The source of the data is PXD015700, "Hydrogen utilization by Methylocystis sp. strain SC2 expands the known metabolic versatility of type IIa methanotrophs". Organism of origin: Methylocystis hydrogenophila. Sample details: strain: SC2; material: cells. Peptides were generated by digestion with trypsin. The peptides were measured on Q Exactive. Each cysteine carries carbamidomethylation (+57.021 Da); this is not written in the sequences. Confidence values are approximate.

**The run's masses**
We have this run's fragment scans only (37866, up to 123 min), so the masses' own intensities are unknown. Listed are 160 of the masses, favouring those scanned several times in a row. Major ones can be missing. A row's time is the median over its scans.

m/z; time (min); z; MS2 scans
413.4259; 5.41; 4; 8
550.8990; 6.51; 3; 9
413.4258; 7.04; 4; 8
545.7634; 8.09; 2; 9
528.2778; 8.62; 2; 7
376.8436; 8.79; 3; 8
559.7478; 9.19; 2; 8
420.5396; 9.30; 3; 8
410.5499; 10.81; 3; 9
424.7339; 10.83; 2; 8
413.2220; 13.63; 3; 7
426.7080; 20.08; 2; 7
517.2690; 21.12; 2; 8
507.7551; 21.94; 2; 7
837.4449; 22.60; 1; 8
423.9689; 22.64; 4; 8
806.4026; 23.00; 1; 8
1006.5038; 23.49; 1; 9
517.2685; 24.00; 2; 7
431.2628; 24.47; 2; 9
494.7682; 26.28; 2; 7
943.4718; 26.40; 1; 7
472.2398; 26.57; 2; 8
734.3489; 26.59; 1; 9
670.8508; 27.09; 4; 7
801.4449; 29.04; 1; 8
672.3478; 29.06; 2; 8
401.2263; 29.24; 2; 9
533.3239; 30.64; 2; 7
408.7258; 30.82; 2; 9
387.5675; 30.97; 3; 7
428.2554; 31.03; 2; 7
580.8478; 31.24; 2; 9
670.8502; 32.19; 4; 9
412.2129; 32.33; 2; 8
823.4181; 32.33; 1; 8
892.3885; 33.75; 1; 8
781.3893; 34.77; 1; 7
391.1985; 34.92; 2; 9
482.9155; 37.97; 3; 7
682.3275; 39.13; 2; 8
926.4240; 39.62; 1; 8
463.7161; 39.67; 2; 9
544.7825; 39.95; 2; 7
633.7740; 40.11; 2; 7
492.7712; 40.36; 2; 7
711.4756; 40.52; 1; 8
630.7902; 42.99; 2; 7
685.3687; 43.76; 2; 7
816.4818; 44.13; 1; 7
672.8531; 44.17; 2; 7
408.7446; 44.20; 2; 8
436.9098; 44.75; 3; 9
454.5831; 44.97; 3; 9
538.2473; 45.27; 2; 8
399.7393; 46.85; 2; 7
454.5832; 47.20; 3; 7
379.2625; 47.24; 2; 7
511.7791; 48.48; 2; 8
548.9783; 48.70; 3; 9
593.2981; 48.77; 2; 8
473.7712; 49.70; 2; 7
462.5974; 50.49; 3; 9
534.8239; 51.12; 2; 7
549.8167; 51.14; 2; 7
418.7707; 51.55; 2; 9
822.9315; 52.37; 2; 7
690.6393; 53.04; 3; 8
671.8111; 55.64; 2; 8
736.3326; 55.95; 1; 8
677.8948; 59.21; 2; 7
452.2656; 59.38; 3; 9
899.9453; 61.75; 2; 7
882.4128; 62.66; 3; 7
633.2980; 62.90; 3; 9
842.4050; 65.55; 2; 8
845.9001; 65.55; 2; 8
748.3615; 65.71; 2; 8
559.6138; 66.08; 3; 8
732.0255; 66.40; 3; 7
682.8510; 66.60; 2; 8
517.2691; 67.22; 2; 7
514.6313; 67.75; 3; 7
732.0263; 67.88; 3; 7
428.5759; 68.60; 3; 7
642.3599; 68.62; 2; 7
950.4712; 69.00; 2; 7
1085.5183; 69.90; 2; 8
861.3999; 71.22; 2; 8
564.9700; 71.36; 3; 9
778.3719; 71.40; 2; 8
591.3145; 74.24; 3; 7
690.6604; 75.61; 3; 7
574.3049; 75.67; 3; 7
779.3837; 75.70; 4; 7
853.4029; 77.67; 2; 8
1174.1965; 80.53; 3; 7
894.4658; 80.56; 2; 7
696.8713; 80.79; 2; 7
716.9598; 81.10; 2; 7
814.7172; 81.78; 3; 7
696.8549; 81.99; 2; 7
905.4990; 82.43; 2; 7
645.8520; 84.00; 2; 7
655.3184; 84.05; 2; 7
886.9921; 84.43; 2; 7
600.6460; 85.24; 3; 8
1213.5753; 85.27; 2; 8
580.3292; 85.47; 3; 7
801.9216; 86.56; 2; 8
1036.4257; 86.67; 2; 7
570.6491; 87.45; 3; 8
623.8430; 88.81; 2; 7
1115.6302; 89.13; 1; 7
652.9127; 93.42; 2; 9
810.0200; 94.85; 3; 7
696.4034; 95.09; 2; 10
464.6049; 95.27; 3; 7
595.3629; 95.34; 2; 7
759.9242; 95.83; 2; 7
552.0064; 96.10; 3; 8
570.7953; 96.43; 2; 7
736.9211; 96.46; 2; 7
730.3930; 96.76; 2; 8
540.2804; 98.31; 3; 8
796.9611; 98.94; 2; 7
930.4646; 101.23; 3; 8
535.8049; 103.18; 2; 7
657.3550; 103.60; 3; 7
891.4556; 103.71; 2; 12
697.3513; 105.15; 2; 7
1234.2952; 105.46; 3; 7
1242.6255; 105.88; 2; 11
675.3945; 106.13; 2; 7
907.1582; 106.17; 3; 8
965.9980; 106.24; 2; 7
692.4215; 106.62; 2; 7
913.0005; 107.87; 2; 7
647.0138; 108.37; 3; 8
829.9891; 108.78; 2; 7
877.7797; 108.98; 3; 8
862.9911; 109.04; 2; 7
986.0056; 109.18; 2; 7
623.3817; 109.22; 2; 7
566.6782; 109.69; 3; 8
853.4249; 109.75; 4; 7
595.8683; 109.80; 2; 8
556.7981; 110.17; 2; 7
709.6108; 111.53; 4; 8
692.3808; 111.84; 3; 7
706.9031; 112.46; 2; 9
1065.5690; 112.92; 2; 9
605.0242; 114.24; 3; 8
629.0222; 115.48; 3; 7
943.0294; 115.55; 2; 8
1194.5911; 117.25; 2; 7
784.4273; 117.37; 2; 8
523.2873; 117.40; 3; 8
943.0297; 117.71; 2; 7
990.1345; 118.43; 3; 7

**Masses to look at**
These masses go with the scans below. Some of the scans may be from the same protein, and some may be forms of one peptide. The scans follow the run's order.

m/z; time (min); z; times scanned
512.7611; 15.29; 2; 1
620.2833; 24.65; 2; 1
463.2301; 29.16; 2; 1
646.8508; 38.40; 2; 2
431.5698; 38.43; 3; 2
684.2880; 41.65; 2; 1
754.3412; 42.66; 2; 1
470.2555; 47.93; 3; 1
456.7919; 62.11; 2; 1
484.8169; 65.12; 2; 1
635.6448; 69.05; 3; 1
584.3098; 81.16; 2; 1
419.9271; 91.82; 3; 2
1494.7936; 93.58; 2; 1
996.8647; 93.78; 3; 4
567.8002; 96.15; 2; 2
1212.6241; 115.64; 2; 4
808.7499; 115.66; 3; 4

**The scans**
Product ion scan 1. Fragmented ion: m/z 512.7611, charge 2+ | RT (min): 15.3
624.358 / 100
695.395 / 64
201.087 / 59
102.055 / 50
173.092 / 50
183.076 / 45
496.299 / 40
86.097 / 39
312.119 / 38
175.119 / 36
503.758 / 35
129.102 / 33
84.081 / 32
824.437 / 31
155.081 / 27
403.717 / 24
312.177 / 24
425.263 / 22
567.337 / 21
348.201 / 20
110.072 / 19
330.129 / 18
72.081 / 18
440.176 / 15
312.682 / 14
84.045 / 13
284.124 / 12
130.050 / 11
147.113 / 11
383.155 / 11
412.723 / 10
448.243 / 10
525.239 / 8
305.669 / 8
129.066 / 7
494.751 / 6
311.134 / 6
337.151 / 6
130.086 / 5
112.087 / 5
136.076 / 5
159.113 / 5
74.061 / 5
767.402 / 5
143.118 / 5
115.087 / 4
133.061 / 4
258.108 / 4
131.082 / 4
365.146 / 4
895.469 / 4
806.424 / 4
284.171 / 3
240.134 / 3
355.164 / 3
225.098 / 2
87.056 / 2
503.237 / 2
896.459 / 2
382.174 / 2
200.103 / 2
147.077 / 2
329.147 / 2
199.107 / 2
Putative peptide: EAEAGAALHR (prob. 99%)
From: Chromosome partition protein Smc (smc, A0A3G8M406, Methylocystis rosea)
Annotated peaks:
y6 624.358
y7 695.395
b2 201.087
a1 102.055
a2 173.092
b2-H2O 183.076
y4 496.299
imm L/I 86.097
b3-H2O 312.119
y1 175.119
precursor-H2O++ 503.758
y8 824.437
y8-H2O++ 403.717
y2 312.177
y3 425.263
y5 567.337
y7++ 348.201
imm H 110.072
b3 330.129
b5-H2O 440.176
y6++ 312.682
imm E-H2O 84.045
b4-H2O 383.155
y8++ 412.723
y9++ 448.243
internal AG 129.066
imm R-NH3 112.087
internal EAG 258.108
y9 895.469
y8-H2O 806.424
y5++ 284.171
internal AGA 200.103
internal AEAG 329.147

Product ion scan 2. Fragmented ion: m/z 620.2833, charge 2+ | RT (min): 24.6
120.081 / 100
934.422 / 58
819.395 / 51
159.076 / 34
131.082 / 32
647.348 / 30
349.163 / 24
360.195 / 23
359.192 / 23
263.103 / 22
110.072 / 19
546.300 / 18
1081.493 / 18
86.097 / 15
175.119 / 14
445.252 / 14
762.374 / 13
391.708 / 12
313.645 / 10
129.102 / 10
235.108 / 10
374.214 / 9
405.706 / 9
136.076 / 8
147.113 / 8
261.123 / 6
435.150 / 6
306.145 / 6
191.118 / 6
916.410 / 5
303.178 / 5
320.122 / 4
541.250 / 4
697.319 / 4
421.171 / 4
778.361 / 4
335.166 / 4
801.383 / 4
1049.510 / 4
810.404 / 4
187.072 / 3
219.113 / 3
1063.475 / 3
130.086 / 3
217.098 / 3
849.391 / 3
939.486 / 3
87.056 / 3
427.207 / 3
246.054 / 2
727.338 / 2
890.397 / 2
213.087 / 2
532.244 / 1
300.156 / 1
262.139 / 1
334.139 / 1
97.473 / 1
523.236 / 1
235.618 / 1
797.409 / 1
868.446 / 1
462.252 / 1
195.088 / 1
Putative peptide: SAFDGDTTAAQR (prob. 99%)
From: Glycerophosphodiester phosphodiesterase (F7D13_11990, A0ABX6EKT6, Methylocystis rosea)
Annotated peaks:
imm F 120.081
y9 934.422
y8 819.395
b2 159.076
a2 131.082
y6 647.348
internal FD 263.103
y5 546.300
y10 1081.493
y1 175.119
y4 445.252
y7 762.374
internal FD-CO 235.108
y3 374.214
internal FDGD 435.150
b3 306.145
internal AF-CO 191.118
y9-H2O 916.410
y2 303.178
internal FDG 320.122
y10++ 541.250
b4 421.171
y8-H2O 801.383
internal AF 219.113
y10-H2O 1063.475
y10-H2O++ 532.244
internal AFD 334.139

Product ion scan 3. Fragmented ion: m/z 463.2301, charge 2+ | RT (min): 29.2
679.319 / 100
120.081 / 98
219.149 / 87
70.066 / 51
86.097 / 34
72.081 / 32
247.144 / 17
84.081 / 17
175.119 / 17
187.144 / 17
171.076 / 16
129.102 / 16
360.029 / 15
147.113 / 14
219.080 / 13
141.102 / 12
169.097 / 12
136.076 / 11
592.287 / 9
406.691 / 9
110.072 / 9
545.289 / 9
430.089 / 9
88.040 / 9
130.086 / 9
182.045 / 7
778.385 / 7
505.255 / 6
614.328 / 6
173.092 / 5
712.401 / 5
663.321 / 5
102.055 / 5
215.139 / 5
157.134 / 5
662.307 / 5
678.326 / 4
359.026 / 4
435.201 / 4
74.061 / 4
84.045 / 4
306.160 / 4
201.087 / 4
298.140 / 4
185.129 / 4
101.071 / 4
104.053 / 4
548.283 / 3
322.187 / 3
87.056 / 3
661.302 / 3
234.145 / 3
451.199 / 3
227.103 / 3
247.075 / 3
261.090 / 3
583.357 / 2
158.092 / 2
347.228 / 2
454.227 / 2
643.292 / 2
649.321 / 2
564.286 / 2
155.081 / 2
Putative peptide: FVSSGCIR (prob. 99%)
From: L,D-transpeptidase family protein (F7D13_14115, A0ABX6EJY9, Methylocystis rosea)
Annotated peaks:
y6 679.319
imm F 120.081
a2 219.149
imm L/I 86.097
imm V 72.081
b2 247.144
y1 175.119
y5 592.287
y7 778.385
y4 505.255
y6-H2O 661.302
y1-NH3 158.092
precursor-H2O++ 454.227

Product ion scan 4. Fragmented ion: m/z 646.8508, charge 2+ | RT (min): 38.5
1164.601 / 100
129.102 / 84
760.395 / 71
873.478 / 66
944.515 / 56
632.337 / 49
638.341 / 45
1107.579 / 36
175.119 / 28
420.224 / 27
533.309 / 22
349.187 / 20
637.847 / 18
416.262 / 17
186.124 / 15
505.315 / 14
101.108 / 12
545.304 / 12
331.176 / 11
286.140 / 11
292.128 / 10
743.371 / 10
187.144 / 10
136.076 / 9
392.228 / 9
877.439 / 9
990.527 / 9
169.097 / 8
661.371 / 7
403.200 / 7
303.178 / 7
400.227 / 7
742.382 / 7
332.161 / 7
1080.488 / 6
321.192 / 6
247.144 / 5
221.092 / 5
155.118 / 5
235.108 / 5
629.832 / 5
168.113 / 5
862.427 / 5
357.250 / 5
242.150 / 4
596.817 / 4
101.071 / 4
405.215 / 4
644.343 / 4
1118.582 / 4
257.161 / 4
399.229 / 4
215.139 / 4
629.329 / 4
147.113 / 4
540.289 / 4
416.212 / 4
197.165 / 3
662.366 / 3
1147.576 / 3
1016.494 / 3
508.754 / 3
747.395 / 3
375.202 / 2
Putative peptide: KGYALQSELQR (prob. 99%)
From: SH3 domain-containing protein (F7D13_00035, A0ABX6EDG2, Methylocystis rosea)
Annotated peaks:
y10 1164.601
y6 760.395
y7 873.478
y8 944.515
y5 632.337
precursor-NH3++ 638.341
y9 1107.579
y1 175.119
b4 420.224
b5 533.309
b3 349.187
precursor-H2O++ 637.847
y3 416.262
b2 186.124
a5 505.315
a1 101.108
y4 545.304
b3-H2O 331.176
internal GYA 292.128
y6-NH3 743.371
imm Y 136.076
a4 392.228
b8 877.439
b9 990.527
b2-NH3 169.097
b6 661.371
b4-NH3 403.200
y2 303.178
y6-H2O 742.382
b3-NH3 332.161
a3 321.192
internal GY 221.092
internal YA 235.108
b2-H2O 168.113
internal LQ 242.150
imm Q 101.071
internal GYAL 405.215
b6-NH3 644.343
b10 1118.582
y10-NH3 1147.576

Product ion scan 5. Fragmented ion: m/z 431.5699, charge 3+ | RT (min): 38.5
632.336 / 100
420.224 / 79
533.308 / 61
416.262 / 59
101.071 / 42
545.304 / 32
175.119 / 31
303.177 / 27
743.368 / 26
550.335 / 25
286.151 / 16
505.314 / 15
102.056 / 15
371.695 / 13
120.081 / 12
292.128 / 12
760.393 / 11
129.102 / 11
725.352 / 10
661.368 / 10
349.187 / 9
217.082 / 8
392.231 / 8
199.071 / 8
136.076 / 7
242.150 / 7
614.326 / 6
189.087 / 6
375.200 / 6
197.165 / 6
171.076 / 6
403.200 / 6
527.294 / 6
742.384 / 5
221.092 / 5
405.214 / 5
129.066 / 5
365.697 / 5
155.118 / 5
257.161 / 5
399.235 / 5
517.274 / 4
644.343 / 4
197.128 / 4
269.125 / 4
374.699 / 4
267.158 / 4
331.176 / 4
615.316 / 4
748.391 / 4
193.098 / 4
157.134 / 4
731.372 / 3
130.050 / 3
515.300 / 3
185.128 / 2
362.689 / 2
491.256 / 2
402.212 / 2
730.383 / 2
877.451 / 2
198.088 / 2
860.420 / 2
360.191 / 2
Same neutral mass as scan 4, in a different charge state and at about the same time. Shared peaks include scan 4's b5, b6, y1, y2, y3, y4, y5 and y6.
Putative peptide: KGYALQSELQR (prob. 99%)
From: SH3 domain-containing protein (F7D13_00035, A0ABX6EDG2, Methylocystis rosea)
Annotated peaks:
y5 632.336
b4 420.224
b5 533.308
y3 416.262
imm Q 101.071
y4 545.304
y1 175.119
y2 303.177
y6-NH3 743.368
y2-NH3 286.151
a5 505.314
imm E 102.056
y6-H2O++ 371.695
internal GYA 292.128
y6 760.393
b6 661.368
b3 349.187
internal SE 217.082
a4 392.231
internal SE-H2O 199.071
imm Y 136.076
internal LQ 242.150
y5-H2O 614.326
internal SE-CO 189.087
b4-NH3 403.200
y4-H2O 527.294
y6-H2O 742.384
internal GY 221.092
internal GYAL 405.214
b7-H2O++ 365.697
y3-NH3 399.235
b6-NH3 644.343
b7++ 374.699
b5++ 267.158
b3-H2O 331.176
internal GY-CO 193.098
internal AL-CO 157.134
b7-NH3 731.372
b5-H2O 515.300
internal AL 185.128
b4-H2O 402.212
b7-H2O 730.383
b8-NH3 860.420

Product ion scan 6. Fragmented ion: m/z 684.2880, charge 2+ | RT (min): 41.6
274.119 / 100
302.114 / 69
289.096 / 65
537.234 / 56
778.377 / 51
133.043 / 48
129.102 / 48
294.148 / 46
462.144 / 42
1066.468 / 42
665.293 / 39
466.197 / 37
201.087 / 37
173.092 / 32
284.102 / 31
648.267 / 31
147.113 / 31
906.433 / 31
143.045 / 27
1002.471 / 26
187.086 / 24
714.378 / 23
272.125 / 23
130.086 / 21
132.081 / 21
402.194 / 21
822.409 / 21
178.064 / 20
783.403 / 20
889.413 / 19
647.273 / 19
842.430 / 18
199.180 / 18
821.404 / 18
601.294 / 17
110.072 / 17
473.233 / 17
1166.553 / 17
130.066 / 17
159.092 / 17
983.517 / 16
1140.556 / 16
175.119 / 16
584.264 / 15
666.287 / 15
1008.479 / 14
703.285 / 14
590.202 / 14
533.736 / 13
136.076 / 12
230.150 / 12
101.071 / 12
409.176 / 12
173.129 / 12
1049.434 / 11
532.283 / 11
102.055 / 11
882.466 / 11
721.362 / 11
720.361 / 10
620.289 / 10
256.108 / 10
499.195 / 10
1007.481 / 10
Putative peptide: DWCQIQAGDM(ox)K (prob. 99%)
From: SH3 domain-containing protein (F7D13_00035, A0ABX6EDG2, Methylocystis rosea)
Annotated peaks:
a2 274.119
b2 302.114
internal CQ 289.096
y5 537.234
y7 778.377
imm C(cam) 133.043
y1-H2O 129.102
y2 294.148
b3 462.144
y9 1066.468
y6 665.293
y4 466.197
b2-H2O 284.102
y6-NH3 648.267
y1 147.113
y8 906.433
y9-CH4SO 1002.471
y7-CH4SO 714.378
y1-NH3 130.086
y8-NH3 889.413
y6-CH4SO 601.294
y5-CH4SO 473.233
imm W 159.092
b5 703.285
b4 590.202
y9++ 533.736
y2-CH4SO 230.150
imm Q 101.071
y3 409.176
y9-NH3 1049.434

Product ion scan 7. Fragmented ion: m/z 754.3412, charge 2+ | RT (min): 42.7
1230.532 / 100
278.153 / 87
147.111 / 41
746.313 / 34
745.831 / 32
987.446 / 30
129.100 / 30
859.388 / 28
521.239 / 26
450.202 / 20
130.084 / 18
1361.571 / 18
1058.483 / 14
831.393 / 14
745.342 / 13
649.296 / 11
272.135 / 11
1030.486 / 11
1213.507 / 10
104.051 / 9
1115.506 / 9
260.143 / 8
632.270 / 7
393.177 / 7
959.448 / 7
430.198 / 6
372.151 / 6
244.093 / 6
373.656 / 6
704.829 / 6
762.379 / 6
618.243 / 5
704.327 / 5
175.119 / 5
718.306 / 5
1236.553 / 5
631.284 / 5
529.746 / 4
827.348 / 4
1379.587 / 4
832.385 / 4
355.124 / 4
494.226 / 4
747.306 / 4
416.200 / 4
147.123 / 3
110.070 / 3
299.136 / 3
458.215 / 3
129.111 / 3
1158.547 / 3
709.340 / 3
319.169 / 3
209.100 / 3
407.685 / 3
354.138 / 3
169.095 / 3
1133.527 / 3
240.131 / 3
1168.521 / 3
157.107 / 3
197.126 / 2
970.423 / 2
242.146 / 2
Putative peptide: RDWCQIQAGDMK (prob. 99%)
From: SH3 domain-containing protein (F7D13_00035, A0ABX6EDG2, Methylocystis rosea)
Annotated peaks:
b10 1230.532
y2 278.153
y1 147.111
precursor-NH3++ 745.831
b7 987.446
b6 859.388
y5 521.239
y4 450.202
y1-NH3 130.084
b11 1361.571
b8 1058.483
a6 831.393
precursor-H2O++ 745.342
y6 649.296
b2 272.135
a8 1030.486
b10-NH3 1213.507
imm M 104.051
b9 1115.506
y2-H2O 260.143
y6-NH3 632.270
y3 393.177
a7 959.448
b6++ 430.198
internal QAGD 372.151
internal AGD 244.093
y7 762.379
b4 618.243
y10 1236.553
y6-H2O 631.284
b8++ 529.746
b7++ 494.226
b3 458.215
b7-NH3 970.423

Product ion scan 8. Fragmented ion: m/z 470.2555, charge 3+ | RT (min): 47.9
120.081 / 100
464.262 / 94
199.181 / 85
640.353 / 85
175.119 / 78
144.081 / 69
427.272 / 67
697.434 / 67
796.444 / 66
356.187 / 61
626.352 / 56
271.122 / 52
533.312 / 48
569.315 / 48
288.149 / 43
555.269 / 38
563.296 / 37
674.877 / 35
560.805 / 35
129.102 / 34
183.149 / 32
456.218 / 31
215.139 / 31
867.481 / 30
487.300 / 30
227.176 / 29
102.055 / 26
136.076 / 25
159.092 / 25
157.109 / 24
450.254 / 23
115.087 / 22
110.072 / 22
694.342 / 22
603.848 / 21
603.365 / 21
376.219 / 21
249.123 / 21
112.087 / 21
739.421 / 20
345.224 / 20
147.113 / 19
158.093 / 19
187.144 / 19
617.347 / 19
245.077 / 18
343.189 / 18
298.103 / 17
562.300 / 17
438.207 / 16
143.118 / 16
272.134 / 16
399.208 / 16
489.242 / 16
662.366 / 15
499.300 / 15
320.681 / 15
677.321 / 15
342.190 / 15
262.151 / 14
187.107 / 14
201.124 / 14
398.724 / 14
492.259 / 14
Putative peptide: ILEDAAGVAGLHSR (prob. 99%)
From: Chromosome partition protein Smc (smc, A0A3G8M406, Methylocystis rosea)
Annotated peaks:
a2 199.181
y6 640.353
y1 175.119
y8 796.444
y5 569.315
y9 867.481
b2 227.176
imm E 102.055
y1-H2O 157.109
imm H 110.072
imm R-NH3 112.087
y7 739.421
y1-NH3 158.093
y3 399.208
y6++ 320.681
y2 262.151
y8++ 398.724

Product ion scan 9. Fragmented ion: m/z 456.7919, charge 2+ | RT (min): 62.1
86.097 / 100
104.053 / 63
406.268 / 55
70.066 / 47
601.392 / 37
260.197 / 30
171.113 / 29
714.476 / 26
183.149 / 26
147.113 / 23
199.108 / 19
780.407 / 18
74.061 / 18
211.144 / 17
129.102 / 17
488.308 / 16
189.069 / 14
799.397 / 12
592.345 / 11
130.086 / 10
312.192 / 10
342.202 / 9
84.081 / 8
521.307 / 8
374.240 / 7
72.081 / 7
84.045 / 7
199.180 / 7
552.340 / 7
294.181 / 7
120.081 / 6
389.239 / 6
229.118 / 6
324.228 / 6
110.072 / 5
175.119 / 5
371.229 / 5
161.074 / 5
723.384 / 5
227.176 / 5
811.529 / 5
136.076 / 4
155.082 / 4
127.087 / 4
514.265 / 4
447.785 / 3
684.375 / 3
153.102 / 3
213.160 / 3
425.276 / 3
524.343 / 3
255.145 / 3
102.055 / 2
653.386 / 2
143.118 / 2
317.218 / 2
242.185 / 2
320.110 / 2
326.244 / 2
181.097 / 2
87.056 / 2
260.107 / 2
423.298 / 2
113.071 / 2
Putative peptide: TPIIVEIK (prob. 99%)
From: Glycerophosphodiester phosphodiesterase (F7D13_11990, A0ABX6EKT6, Methylocystis rosea)
Annotated peaks:
imm L/I 86.097
y7++ 406.268
imm P 70.066
y5 601.392
y2 260.197
a2 171.113
y6 714.476
internal PI-CO 183.149
y1 147.113
b2 199.108
a1 74.061
internal PI 211.144
y1-H2O 129.102
y4 488.308
y1-NH3 130.086
b3 312.192
internal IVE 342.202
imm K-NH3 84.081
imm V 72.081
imm E-H2O 84.045
internal II-CO 199.180
internal PIIVE 552.340
b3-H2O 294.181
y3 389.239
internal VE 229.118
internal PII 324.228
y3-H2O 371.229
internal II 227.176
y7 811.529
precursor-H2O++ 447.785
internal IV 213.160
b4 425.276
b5 524.343
imm E 102.055
b6 653.386
y2-H2O 242.185
internal IIV 326.244
b2-H2O 181.097
internal PIIV 423.298

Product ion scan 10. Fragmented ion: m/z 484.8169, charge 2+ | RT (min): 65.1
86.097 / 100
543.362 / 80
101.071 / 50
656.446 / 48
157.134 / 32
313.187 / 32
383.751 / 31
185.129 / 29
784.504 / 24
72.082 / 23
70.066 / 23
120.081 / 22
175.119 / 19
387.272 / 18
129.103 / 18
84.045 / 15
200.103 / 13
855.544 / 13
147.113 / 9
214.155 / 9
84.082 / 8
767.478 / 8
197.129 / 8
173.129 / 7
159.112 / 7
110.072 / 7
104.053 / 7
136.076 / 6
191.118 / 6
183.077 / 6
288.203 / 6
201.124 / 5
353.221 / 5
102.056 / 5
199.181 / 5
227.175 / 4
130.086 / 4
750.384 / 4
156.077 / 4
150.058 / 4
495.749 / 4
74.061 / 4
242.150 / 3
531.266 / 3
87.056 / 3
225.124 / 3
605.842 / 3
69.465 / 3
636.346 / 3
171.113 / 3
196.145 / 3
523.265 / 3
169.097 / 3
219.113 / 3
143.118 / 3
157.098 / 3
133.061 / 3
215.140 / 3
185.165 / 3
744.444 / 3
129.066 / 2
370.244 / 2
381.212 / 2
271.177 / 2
Putative peptide: LAQIGVVLR (prob. 99%)
From: Chromosome partition protein Smc (smc, A0A3G8M406, Methylocystis rosea)
Annotated peaks:
imm L/I 86.097
y5 543.362
imm Q 101.071
y6 656.446
a2 157.134
b3 313.187
b2 185.129
y7 784.504
imm V 72.082
y1 175.119
y3 387.272
internal GV-CO 129.103
imm Q-NH3 84.045
internal AQ 200.103
y8 855.544
internal QI-CO 214.155
y7-NH3 767.478
y2 288.203
internal QI 242.150
internal IG 171.113
internal IG-CO 143.118
internal GV 157.098
y3-NH3 370.244
y2-NH3 271.177

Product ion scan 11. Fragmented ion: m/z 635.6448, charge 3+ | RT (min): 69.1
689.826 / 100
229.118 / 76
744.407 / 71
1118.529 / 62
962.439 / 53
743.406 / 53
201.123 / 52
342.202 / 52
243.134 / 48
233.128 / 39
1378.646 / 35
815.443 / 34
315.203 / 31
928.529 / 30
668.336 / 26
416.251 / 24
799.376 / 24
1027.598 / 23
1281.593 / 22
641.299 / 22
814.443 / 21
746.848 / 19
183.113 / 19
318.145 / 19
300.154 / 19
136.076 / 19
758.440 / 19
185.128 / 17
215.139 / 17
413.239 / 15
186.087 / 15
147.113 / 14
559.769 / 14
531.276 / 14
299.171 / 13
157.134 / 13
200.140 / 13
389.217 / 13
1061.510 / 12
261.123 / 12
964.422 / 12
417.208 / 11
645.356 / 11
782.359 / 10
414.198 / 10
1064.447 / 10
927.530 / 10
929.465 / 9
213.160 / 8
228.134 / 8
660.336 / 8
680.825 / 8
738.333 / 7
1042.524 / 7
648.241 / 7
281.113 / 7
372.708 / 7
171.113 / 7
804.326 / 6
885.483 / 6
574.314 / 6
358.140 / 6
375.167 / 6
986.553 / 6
Putative peptide: IDIANPYGVYMHDTPAK (prob. 99%)
From: L,D-transpeptidase family protein (F7D13_14115, A0ABX6EJY9, Methylocystis rosea)
Annotated peaks:
y12++ 689.826
b2 229.118
y10 1118.529
y8 962.439
a2 201.123
b3 342.202
internal PY-CO 233.128
y12 1378.646
y3 315.203
y6 668.336
y4 416.251
y7 799.376
y11 1281.593
y11++ 641.299
y13++ 746.848
internal PYG 318.145
internal DIA 300.154
imm Y 136.076
internal IA 185.128
b4 413.239
internal AN 186.087
y1 147.113
y10++ 559.769
y5 531.276
internal IAN 299.171
internal IA-CO 157.134
y2-H2O 200.140
y9 1061.510
internal PY 261.123
y14++ 782.359
internal DIAN 414.198
y12-H2O++ 680.825
y13-NH3++ 738.333
internal NPY 375.167

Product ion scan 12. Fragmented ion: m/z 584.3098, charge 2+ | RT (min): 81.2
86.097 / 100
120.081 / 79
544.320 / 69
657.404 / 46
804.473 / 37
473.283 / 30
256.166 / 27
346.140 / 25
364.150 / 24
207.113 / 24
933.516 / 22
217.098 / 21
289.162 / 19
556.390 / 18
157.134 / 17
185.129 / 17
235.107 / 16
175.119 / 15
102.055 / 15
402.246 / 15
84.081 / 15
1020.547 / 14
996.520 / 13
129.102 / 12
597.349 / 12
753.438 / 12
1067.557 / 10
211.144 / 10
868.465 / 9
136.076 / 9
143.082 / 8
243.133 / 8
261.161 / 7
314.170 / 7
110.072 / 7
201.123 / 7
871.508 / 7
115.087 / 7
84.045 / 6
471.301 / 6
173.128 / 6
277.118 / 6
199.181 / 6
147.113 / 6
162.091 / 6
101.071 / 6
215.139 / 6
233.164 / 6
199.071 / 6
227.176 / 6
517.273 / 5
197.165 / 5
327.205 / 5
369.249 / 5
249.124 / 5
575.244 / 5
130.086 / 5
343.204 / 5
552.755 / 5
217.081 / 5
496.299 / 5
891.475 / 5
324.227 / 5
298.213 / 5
Putative peptide: FSEFLAAIGGR (prob. 99%)
From: Glycerophosphodiester phosphodiesterase (F7D13_11990, A0ABX6EKT6, Methylocystis rosea)
Annotated peaks:
imm L/I 86.097
imm F 120.081
y6 544.320
y7 657.404
y8 804.473
y5 473.283
b3-H2O 346.140
b3 364.150
a2 207.113
y9 933.516
b2-H2O 217.098
y3 289.162
internal LA-CO 157.134
internal LA 185.129
b2 235.107
y1 175.119
imm E 102.055
y4 402.246
y10 1020.547
internal FL 261.161
imm E-H2O 84.045
internal EF 277.118
internal FL-CO 233.164
internal SE-H2O 199.071
internal EF-CO 249.124
internal SE 217.081
Probably co-isolated: AALLAIEAGADGVTAHLR [z=3] - b2 143.082, b3 256.166, b4 369.249, y4 496.299, y5 597.349, y7 753.438, y8 868.465, y10 996.520, y11 1067.557

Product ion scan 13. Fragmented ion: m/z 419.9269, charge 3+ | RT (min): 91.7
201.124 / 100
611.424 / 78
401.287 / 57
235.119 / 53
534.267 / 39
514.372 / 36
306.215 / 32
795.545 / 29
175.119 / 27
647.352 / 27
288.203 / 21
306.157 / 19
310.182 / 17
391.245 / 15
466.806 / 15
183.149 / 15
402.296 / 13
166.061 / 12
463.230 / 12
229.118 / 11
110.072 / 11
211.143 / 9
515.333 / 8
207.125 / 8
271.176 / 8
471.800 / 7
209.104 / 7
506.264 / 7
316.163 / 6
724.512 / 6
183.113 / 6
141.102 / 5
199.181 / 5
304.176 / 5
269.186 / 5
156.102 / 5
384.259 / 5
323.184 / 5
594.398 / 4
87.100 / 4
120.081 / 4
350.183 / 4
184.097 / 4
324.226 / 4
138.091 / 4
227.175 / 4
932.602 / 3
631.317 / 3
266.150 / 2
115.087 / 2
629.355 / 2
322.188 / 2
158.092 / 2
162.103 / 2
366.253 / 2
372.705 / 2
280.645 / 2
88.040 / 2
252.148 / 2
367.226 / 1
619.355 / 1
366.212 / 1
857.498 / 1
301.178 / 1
Putative peptide: DLPHAIPLLLR (prob. 99%)
From: Glycerophosphodiester phosphodiesterase (F7D13_11990, A0ABX6EKT6, Methylocystis rosea)
Annotated peaks:
a2 201.124
y5 611.424
y3 401.287
internal PH 235.119
b5 534.267
y4 514.372
y5++ 306.215
y7 795.545
y1 175.119
b6 647.352
y2 288.203
internal PHA 306.157
y8++ 466.806
internal LP-CO 183.149
b4 463.230
b2 229.118
imm H 110.072
internal LP 211.143
y9++ 515.333
internal PH-CO 207.125
y2-NH3 271.176
internal HA 209.104
y6 724.512
internal LL-CO 199.181
y3-NH3 384.259
y5-NH3 594.398
internal IPL 324.226
internal LL 227.175
y8 932.602
internal HAI 322.188
y1-NH3 158.092
b7++ 372.705
a1 88.040
a6 619.355

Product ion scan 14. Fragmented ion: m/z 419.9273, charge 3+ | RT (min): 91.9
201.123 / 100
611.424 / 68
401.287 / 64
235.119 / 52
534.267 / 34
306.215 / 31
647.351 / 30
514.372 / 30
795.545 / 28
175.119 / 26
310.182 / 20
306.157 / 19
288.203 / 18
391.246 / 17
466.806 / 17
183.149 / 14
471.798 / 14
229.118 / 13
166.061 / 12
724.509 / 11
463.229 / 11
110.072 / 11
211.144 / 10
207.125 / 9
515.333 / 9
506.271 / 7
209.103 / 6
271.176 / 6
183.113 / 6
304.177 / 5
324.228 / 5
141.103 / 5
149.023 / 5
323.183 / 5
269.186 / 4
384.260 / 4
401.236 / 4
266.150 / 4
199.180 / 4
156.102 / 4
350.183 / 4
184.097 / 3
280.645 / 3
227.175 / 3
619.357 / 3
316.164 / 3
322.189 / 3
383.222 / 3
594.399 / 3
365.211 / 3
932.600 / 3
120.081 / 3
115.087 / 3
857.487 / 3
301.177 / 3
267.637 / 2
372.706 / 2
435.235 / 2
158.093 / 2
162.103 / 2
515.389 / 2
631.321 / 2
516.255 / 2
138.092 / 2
The same precursor as scan 13 and at about the same time. The peaks in common include scan 13's y4, y5, y5++, y6, y7, y8, y8++ and y9++.
Putative peptide: DLPHAIPLLLR (prob. 99%)
From: Glycerophosphodiester phosphodiesterase (F7D13_11990, A0ABX6EKT6, Methylocystis rosea)
Annotated peaks:
a2 201.123
y5 611.424
y3 401.287
internal PH 235.119
b5 534.267
y5++ 306.215
b6 647.351
y4 514.372
y7 795.545
y1 175.119
internal PHA 306.157
y2 288.203
y8++ 466.806
internal LP-CO 183.149
b2 229.118
y6 724.509
b4 463.229
imm H 110.072
internal LP 211.144
internal PH-CO 207.125
y9++ 515.333
a5 506.271
internal HA 209.103
y2-NH3 271.176
internal IPL 324.228
y3-NH3 384.260
internal LL-CO 199.180
internal LL 227.175
a6 619.357
internal HAI 322.189
y5-NH3 594.399
y8 932.600
b8 857.487
b5++ 267.637
b7++ 372.706
a4 435.235
y1-NH3 158.093
b5-H2O 516.255

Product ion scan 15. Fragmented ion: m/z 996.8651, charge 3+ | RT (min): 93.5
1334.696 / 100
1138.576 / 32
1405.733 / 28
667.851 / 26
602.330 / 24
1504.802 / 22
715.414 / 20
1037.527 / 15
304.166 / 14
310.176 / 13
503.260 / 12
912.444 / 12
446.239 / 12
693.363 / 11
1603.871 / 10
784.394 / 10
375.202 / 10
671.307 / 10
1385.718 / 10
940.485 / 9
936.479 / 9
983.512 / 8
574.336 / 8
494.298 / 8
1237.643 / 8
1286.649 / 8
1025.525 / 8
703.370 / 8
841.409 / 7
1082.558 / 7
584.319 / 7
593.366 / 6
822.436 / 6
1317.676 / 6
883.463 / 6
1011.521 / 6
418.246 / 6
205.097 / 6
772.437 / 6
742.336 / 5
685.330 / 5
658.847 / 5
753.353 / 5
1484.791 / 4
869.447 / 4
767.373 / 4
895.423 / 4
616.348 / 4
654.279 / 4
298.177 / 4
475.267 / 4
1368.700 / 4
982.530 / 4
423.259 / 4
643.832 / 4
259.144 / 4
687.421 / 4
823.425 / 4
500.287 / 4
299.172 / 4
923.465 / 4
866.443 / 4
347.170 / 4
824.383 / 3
Putative peptide: GFVAAGVLGTQGNNVVVAPVTTNNDVAIYK (prob. 99%)
From: SH3 domain-containing protein (F7D13_00035, A0ABX6EDG2, Methylocystis rosea)
Annotated peaks:
y12 1334.696
y10 1138.576
y13 1405.733
y12++ 667.851
b7 602.330
y14 1504.802
b8 715.414
y9 1037.527
b3 304.166
y2 310.176
b6 503.260
b5 446.239
y15 1603.871
b4 375.202
b15 1385.718
y8 936.479
a7 574.336
y4 494.298
y11 1237.643
b14 1286.649
y13++ 703.370
b7-H2O 584.319
y5 593.366
y7 822.436
y12-NH3 1317.676
a5 418.246
b2 205.097
b9 772.437
y12-H2O++ 658.847
b16 1484.791
internal PVT 298.177
a6 475.267
b15-NH3 1368.700
y3 423.259
a8 687.421
internal VAAG 299.172

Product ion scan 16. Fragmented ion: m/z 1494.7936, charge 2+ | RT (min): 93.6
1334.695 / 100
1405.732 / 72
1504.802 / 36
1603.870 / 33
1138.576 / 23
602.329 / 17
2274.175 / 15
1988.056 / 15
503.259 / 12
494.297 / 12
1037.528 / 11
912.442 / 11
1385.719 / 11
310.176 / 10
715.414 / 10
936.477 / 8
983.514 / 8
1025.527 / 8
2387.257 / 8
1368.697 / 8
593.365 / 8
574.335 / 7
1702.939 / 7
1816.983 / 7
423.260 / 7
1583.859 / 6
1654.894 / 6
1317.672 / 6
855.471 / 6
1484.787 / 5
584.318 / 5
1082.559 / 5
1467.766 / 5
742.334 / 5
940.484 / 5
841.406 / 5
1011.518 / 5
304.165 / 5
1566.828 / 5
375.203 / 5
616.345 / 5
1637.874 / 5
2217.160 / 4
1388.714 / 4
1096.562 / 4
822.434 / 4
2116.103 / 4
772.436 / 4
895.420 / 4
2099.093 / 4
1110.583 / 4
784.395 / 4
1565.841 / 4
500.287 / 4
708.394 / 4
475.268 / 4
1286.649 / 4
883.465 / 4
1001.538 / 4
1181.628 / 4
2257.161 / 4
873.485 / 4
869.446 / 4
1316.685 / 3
The same neutral mass as scan 15, at another charge and at about the same time. Recurring here: that scan's y7, y8, y9, y10, y12, y13, y14 and y15.
Putative peptide: GFVAAGVLGTQGNNVVVAPVTTNNDVAIYK (prob. 99%)
From: SH3 domain-containing protein (F7D13_00035, A0ABX6EDG2, Methylocystis rosea)
Annotated peaks:
y12 1334.695
y13 1405.732
y14 1504.802
y15 1603.870
y10 1138.576
b7 602.329
y22 2274.175
y19 1988.056
b6 503.259
y4 494.297
y9 1037.528
b15 1385.719
y2 310.176
b8 715.414
y8 936.477
y23 2387.257
b15-NH3 1368.697
y5 593.365
a7 574.335
y16 1702.939
y17 1816.983
y3 423.260
b17 1583.859
b18 1654.894
y12-NH3 1317.672
b10-H2O 855.471
b16 1484.787
b7-H2O 584.318
b16-NH3 1467.766
b3 304.165
b17-NH3 1566.828
b4 375.203
b18-NH3 1637.874
y21 2217.160
y13-NH3 1388.714
y7 822.434
y20 2116.103
b9 772.436
y20-NH3 2099.093
b17-H2O 1565.841
y6 708.394
a6 475.268
b14 1286.649
b11 1001.538
y22-NH3 2257.161
b10 873.485
y12-H2O 1316.685

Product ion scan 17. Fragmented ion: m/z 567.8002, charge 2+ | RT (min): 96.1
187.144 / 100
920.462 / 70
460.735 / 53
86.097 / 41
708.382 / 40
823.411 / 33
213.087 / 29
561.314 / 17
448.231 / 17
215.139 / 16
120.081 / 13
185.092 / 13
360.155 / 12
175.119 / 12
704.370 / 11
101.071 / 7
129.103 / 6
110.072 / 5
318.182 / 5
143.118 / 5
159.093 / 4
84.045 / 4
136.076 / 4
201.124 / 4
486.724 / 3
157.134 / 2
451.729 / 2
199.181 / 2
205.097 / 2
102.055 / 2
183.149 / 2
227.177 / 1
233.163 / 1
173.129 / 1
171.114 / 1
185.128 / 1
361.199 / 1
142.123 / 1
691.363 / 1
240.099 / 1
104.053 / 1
Putative peptide: TLPDFLSWR (prob. 99%)
From: Glycerophosphodiester phosphodiesterase (F7D13_11990, A0ABX6EKT6, Methylocystis rosea)
Annotated peaks:
a2 187.144
y7 920.462
y7++ 460.735
imm L/I 86.097
y5 708.382
y6 823.411
internal PD 213.087
y4 561.314
y3 448.231
b2 215.139
imm F 120.081
internal PD-CO 185.092
internal PDF 360.155
y1 175.119
imm W 159.093
internal LS 201.124
y7-H2O++ 451.729
internal LS-CO 173.129
y2 361.199
y5-NH3 691.363

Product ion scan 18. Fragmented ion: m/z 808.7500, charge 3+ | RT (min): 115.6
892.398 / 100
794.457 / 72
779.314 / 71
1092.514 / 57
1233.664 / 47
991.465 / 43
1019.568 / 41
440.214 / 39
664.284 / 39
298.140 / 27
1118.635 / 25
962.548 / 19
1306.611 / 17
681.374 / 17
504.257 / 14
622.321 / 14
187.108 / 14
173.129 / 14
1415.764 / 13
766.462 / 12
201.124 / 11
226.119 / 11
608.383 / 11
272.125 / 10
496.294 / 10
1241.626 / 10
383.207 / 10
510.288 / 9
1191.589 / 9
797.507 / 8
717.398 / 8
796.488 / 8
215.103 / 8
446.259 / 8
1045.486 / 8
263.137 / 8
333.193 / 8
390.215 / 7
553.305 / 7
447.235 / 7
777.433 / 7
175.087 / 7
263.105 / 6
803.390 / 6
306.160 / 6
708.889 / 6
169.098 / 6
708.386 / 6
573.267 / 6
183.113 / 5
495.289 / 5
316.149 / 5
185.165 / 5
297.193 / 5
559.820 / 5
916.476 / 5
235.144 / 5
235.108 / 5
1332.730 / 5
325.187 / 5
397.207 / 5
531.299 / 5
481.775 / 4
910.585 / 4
Putative peptide: WPVIGQLPAGVDVTVLDCGGGWK (prob. 55%); or PWVIGQLPAGVDVTVLDCGGGWK (prob. 45%)
The order of two neighbouring residues is in doubt.
From: SH3 domain-containing protein (F7D13_00035, A0ABX6EDG2, Methylocystis rosea), if the peptide is right
Annotated peaks (first sequence):
y8 892.398
b7 794.457
y7 779.314
y10 1092.514
b12 1233.664
y9 991.465
b10 1019.568
internal PAGVD 440.214
y6 664.284
internal DVT-H2O 298.140
b11 1118.635
b9 962.548
y12 1306.611
b6 681.374
y5 504.257
internal VD-CO 187.108
internal VT-CO 173.129
b14-H2O 1415.764
a7 766.462
internal VT 201.124
internal PAG 226.119
internal GVD 272.125
b4 496.294
b3 383.207
y11 1191.589
internal VD 215.103
y2 333.193
y3 390.215
y4 447.235
b7-NH3 777.433
internal PA 169.098
internal VT-H2O 183.113
internal PVIGQ 495.289
internal DVT 316.149
b13 1332.730
internal PAGV 325.187

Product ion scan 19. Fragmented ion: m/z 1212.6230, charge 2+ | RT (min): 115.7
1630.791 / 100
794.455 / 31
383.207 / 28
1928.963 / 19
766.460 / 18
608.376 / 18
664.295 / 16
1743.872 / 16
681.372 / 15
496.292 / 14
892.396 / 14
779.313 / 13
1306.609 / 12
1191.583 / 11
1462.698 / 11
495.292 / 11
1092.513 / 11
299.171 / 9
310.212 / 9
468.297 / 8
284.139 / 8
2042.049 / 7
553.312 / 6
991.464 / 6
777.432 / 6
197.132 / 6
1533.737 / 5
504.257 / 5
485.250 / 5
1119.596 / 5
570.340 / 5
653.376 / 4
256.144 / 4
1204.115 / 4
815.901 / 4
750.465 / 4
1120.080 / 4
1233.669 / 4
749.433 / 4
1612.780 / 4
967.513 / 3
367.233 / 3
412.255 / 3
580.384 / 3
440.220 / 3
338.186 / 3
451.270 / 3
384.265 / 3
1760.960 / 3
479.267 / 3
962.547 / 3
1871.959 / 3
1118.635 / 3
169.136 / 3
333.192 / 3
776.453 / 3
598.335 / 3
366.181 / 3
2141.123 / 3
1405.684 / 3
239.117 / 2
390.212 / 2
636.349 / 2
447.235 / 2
Putative peptide: WPVIGQLPAGVDVTVLDCGGGWK (prob. 99%)
From: SH3 domain-containing protein (F7D13_00035, A0ABX6EDG2, Methylocystis rosea)
Annotated peaks:
y16 1630.791
b7 794.455
b3 383.207
y19 1928.963
a7 766.460
internal PVIGQL 608.376
y17 1743.872
b6 681.372
b4 496.292
y8 892.396
y7 779.313
y12 1306.609
y11 1191.583
y14 1462.698
internal PVIGQ 495.292
y10 1092.513
internal IGQ 299.171
internal PVI 310.212
a4 468.297
b2 284.139
y20 2042.049
b5 553.312
y9 991.464
b7-NH3 777.432
y15 1533.737
y5 504.257
a6 653.376
a2 256.144
precursor-NH3++ 1204.115
y16++ 815.901
b12 1233.669
y16-H2O 1612.780
internal PVIG 367.233
internal IGQL 412.255
b17 1760.960
b9 962.547
b11 1118.635
y2 333.192
b7-H2O 776.453
y21 2141.123
y13 1405.684
y3 390.212
y4 447.235

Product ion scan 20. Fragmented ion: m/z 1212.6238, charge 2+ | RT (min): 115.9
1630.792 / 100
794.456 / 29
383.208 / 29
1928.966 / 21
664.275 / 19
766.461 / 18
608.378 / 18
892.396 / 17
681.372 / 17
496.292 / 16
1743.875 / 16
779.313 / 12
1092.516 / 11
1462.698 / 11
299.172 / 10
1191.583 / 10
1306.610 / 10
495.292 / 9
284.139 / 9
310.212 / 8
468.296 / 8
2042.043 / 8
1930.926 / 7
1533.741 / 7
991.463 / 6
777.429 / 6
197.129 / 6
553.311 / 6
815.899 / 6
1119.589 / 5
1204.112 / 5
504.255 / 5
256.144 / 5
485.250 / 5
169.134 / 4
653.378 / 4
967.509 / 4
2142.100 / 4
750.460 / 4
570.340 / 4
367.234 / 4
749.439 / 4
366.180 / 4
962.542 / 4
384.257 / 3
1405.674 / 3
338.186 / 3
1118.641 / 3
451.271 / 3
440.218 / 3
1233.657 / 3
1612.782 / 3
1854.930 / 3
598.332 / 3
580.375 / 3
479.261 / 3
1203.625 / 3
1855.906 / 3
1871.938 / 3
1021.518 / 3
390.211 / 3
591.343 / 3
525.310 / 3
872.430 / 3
The same precursor as scan 19 and at about the same time. Recurring here: that scan's y13, y14, y15, y16, y16++, y17, y19 and y20.
Putative peptide: WPVIGQLPAGVDVTVLDCGGGWK (prob. 99%)
From: SH3 domain-containing protein (F7D13_00035, A0ABX6EDG2, Methylocystis rosea)
Annotated peaks:
y16 1630.792
b7 794.456
b3 383.208
y19 1928.966
a7 766.461
internal PVIGQL 608.378
y8 892.396
b6 681.372
b4 496.292
y17 1743.875
y7 779.313
y10 1092.516
y14 1462.698
internal IGQ 299.172
y11 1191.583
y12 1306.610
internal PVIGQ 495.292
b2 284.139
internal PVI 310.212
a4 468.296
y20 2042.043
y15 1533.741
y9 991.463
b7-NH3 777.429
internal PV 197.129
b5 553.311
y16++ 815.899
y22++ 1119.589
precursor-NH3++ 1204.112
y5 504.255
a2 256.144
internal PV-CO 169.134
a6 653.378
internal PVIG 367.234
b9 962.542
y13 1405.674
b11 1118.641
b12 1233.657
y16-H2O 1612.782
y18-NH3 1854.930
precursor-H2O++ 1203.625
y18 1871.938
y20++ 1021.518
y3 390.211
y17++ 872.430

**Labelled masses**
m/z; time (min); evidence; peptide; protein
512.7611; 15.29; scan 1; EAEAGAALHR; smc
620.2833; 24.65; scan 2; SAFDGDTTAAQR; Glycerophosphodiester phosphodiesterase (A0ABX6EKT6)
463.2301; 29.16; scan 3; FVSSGCIR; L,D-transpeptidase family protein (A0ABX6EJY9)
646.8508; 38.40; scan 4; KGYALQSELQR; SH3 domain-containing protein (A0ABX6EDG2)
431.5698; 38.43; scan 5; KGYALQSELQR; SH3 domain-containing protein (A0ABX6EDG2)
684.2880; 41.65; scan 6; DWCQIQAGDM(ox)K; SH3 domain-containing protein (A0ABX6EDG2)
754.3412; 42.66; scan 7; RDWCQIQAGDMK; SH3 domain-containing protein (A0ABX6EDG2)
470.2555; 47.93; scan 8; ILEDAAGVAGLHSR; smc
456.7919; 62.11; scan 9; TPIIVEIK; Glycerophosphodiester phosphodiesterase (A0ABX6EKT6)
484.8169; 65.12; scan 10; LAQIGVVLR; smc
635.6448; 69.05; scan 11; IDIANPYGVYMHDTPAK; L,D-transpeptidase family protein (A0ABX6EJY9)
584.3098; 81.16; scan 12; FSEFLAAIGGR; Glycerophosphodiester phosphodiesterase (A0ABX6EKT6)
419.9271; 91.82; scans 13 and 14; DLPHAIPLLLR; Glycerophosphodiester phosphodiesterase (A0ABX6EKT6)
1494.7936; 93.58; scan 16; GFVAAGVLGTQGNNVVVAPVTTNNDVAIYK; SH3 domain-containing protein (A0ABX6EDG2)
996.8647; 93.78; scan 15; GFVAAGVLGTQGNNVVVAPVTTNNDVAIYK; SH3 domain-containing protein (A0ABX6EDG2)
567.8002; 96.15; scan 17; TLPDFLSWR; Glycerophosphodiester phosphodiesterase (A0ABX6EKT6)
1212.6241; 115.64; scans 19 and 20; WPVIGQLPAGVDVTVLDCGGGWK; SH3 domain-containing protein (A0ABX6EDG2)
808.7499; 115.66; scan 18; WPVIGQLPAGVDVTVLDCGGGWK (uncertain); SH3 domain-containing protein (A0ABX6EDG2), if the peptide is right

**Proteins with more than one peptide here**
- Scans 1, 8 and 10: 3 peptides of Chromosome partition protein Smc (smc, A0A3G8M406, Methylocystis rosea). These scans cover residues 163-176, 286-295 and 579-587 of its 1151 residues.
- Scans 2, 9, 12, 13, 14 and 17: 5 peptides of Glycerophosphodiester phosphodiesterase (F7D13_11990, A0ABX6EKT6, Methylocystis rosea). These scans cover residues 97-127, 199-207 and 210-220 of its 255 residues.
- Scans 3 and 11: 2 peptides of L,D-transpeptidase family protein (F7D13_14115, A0ABX6EJY9, Methylocystis rosea). These scans cover residues 307-323 and 332-339 of its 449 residues.
- Scans 4, 5, 6, 7, 15, 16, 19 and 20: 5 peptides of SH3 domain-containing protein (F7D13_00035, A0ABX6EDG2, Methylocystis rosea). These scans cover residues 38-102 and 143-153 of its 160 residues. Scan 18 may belong here too.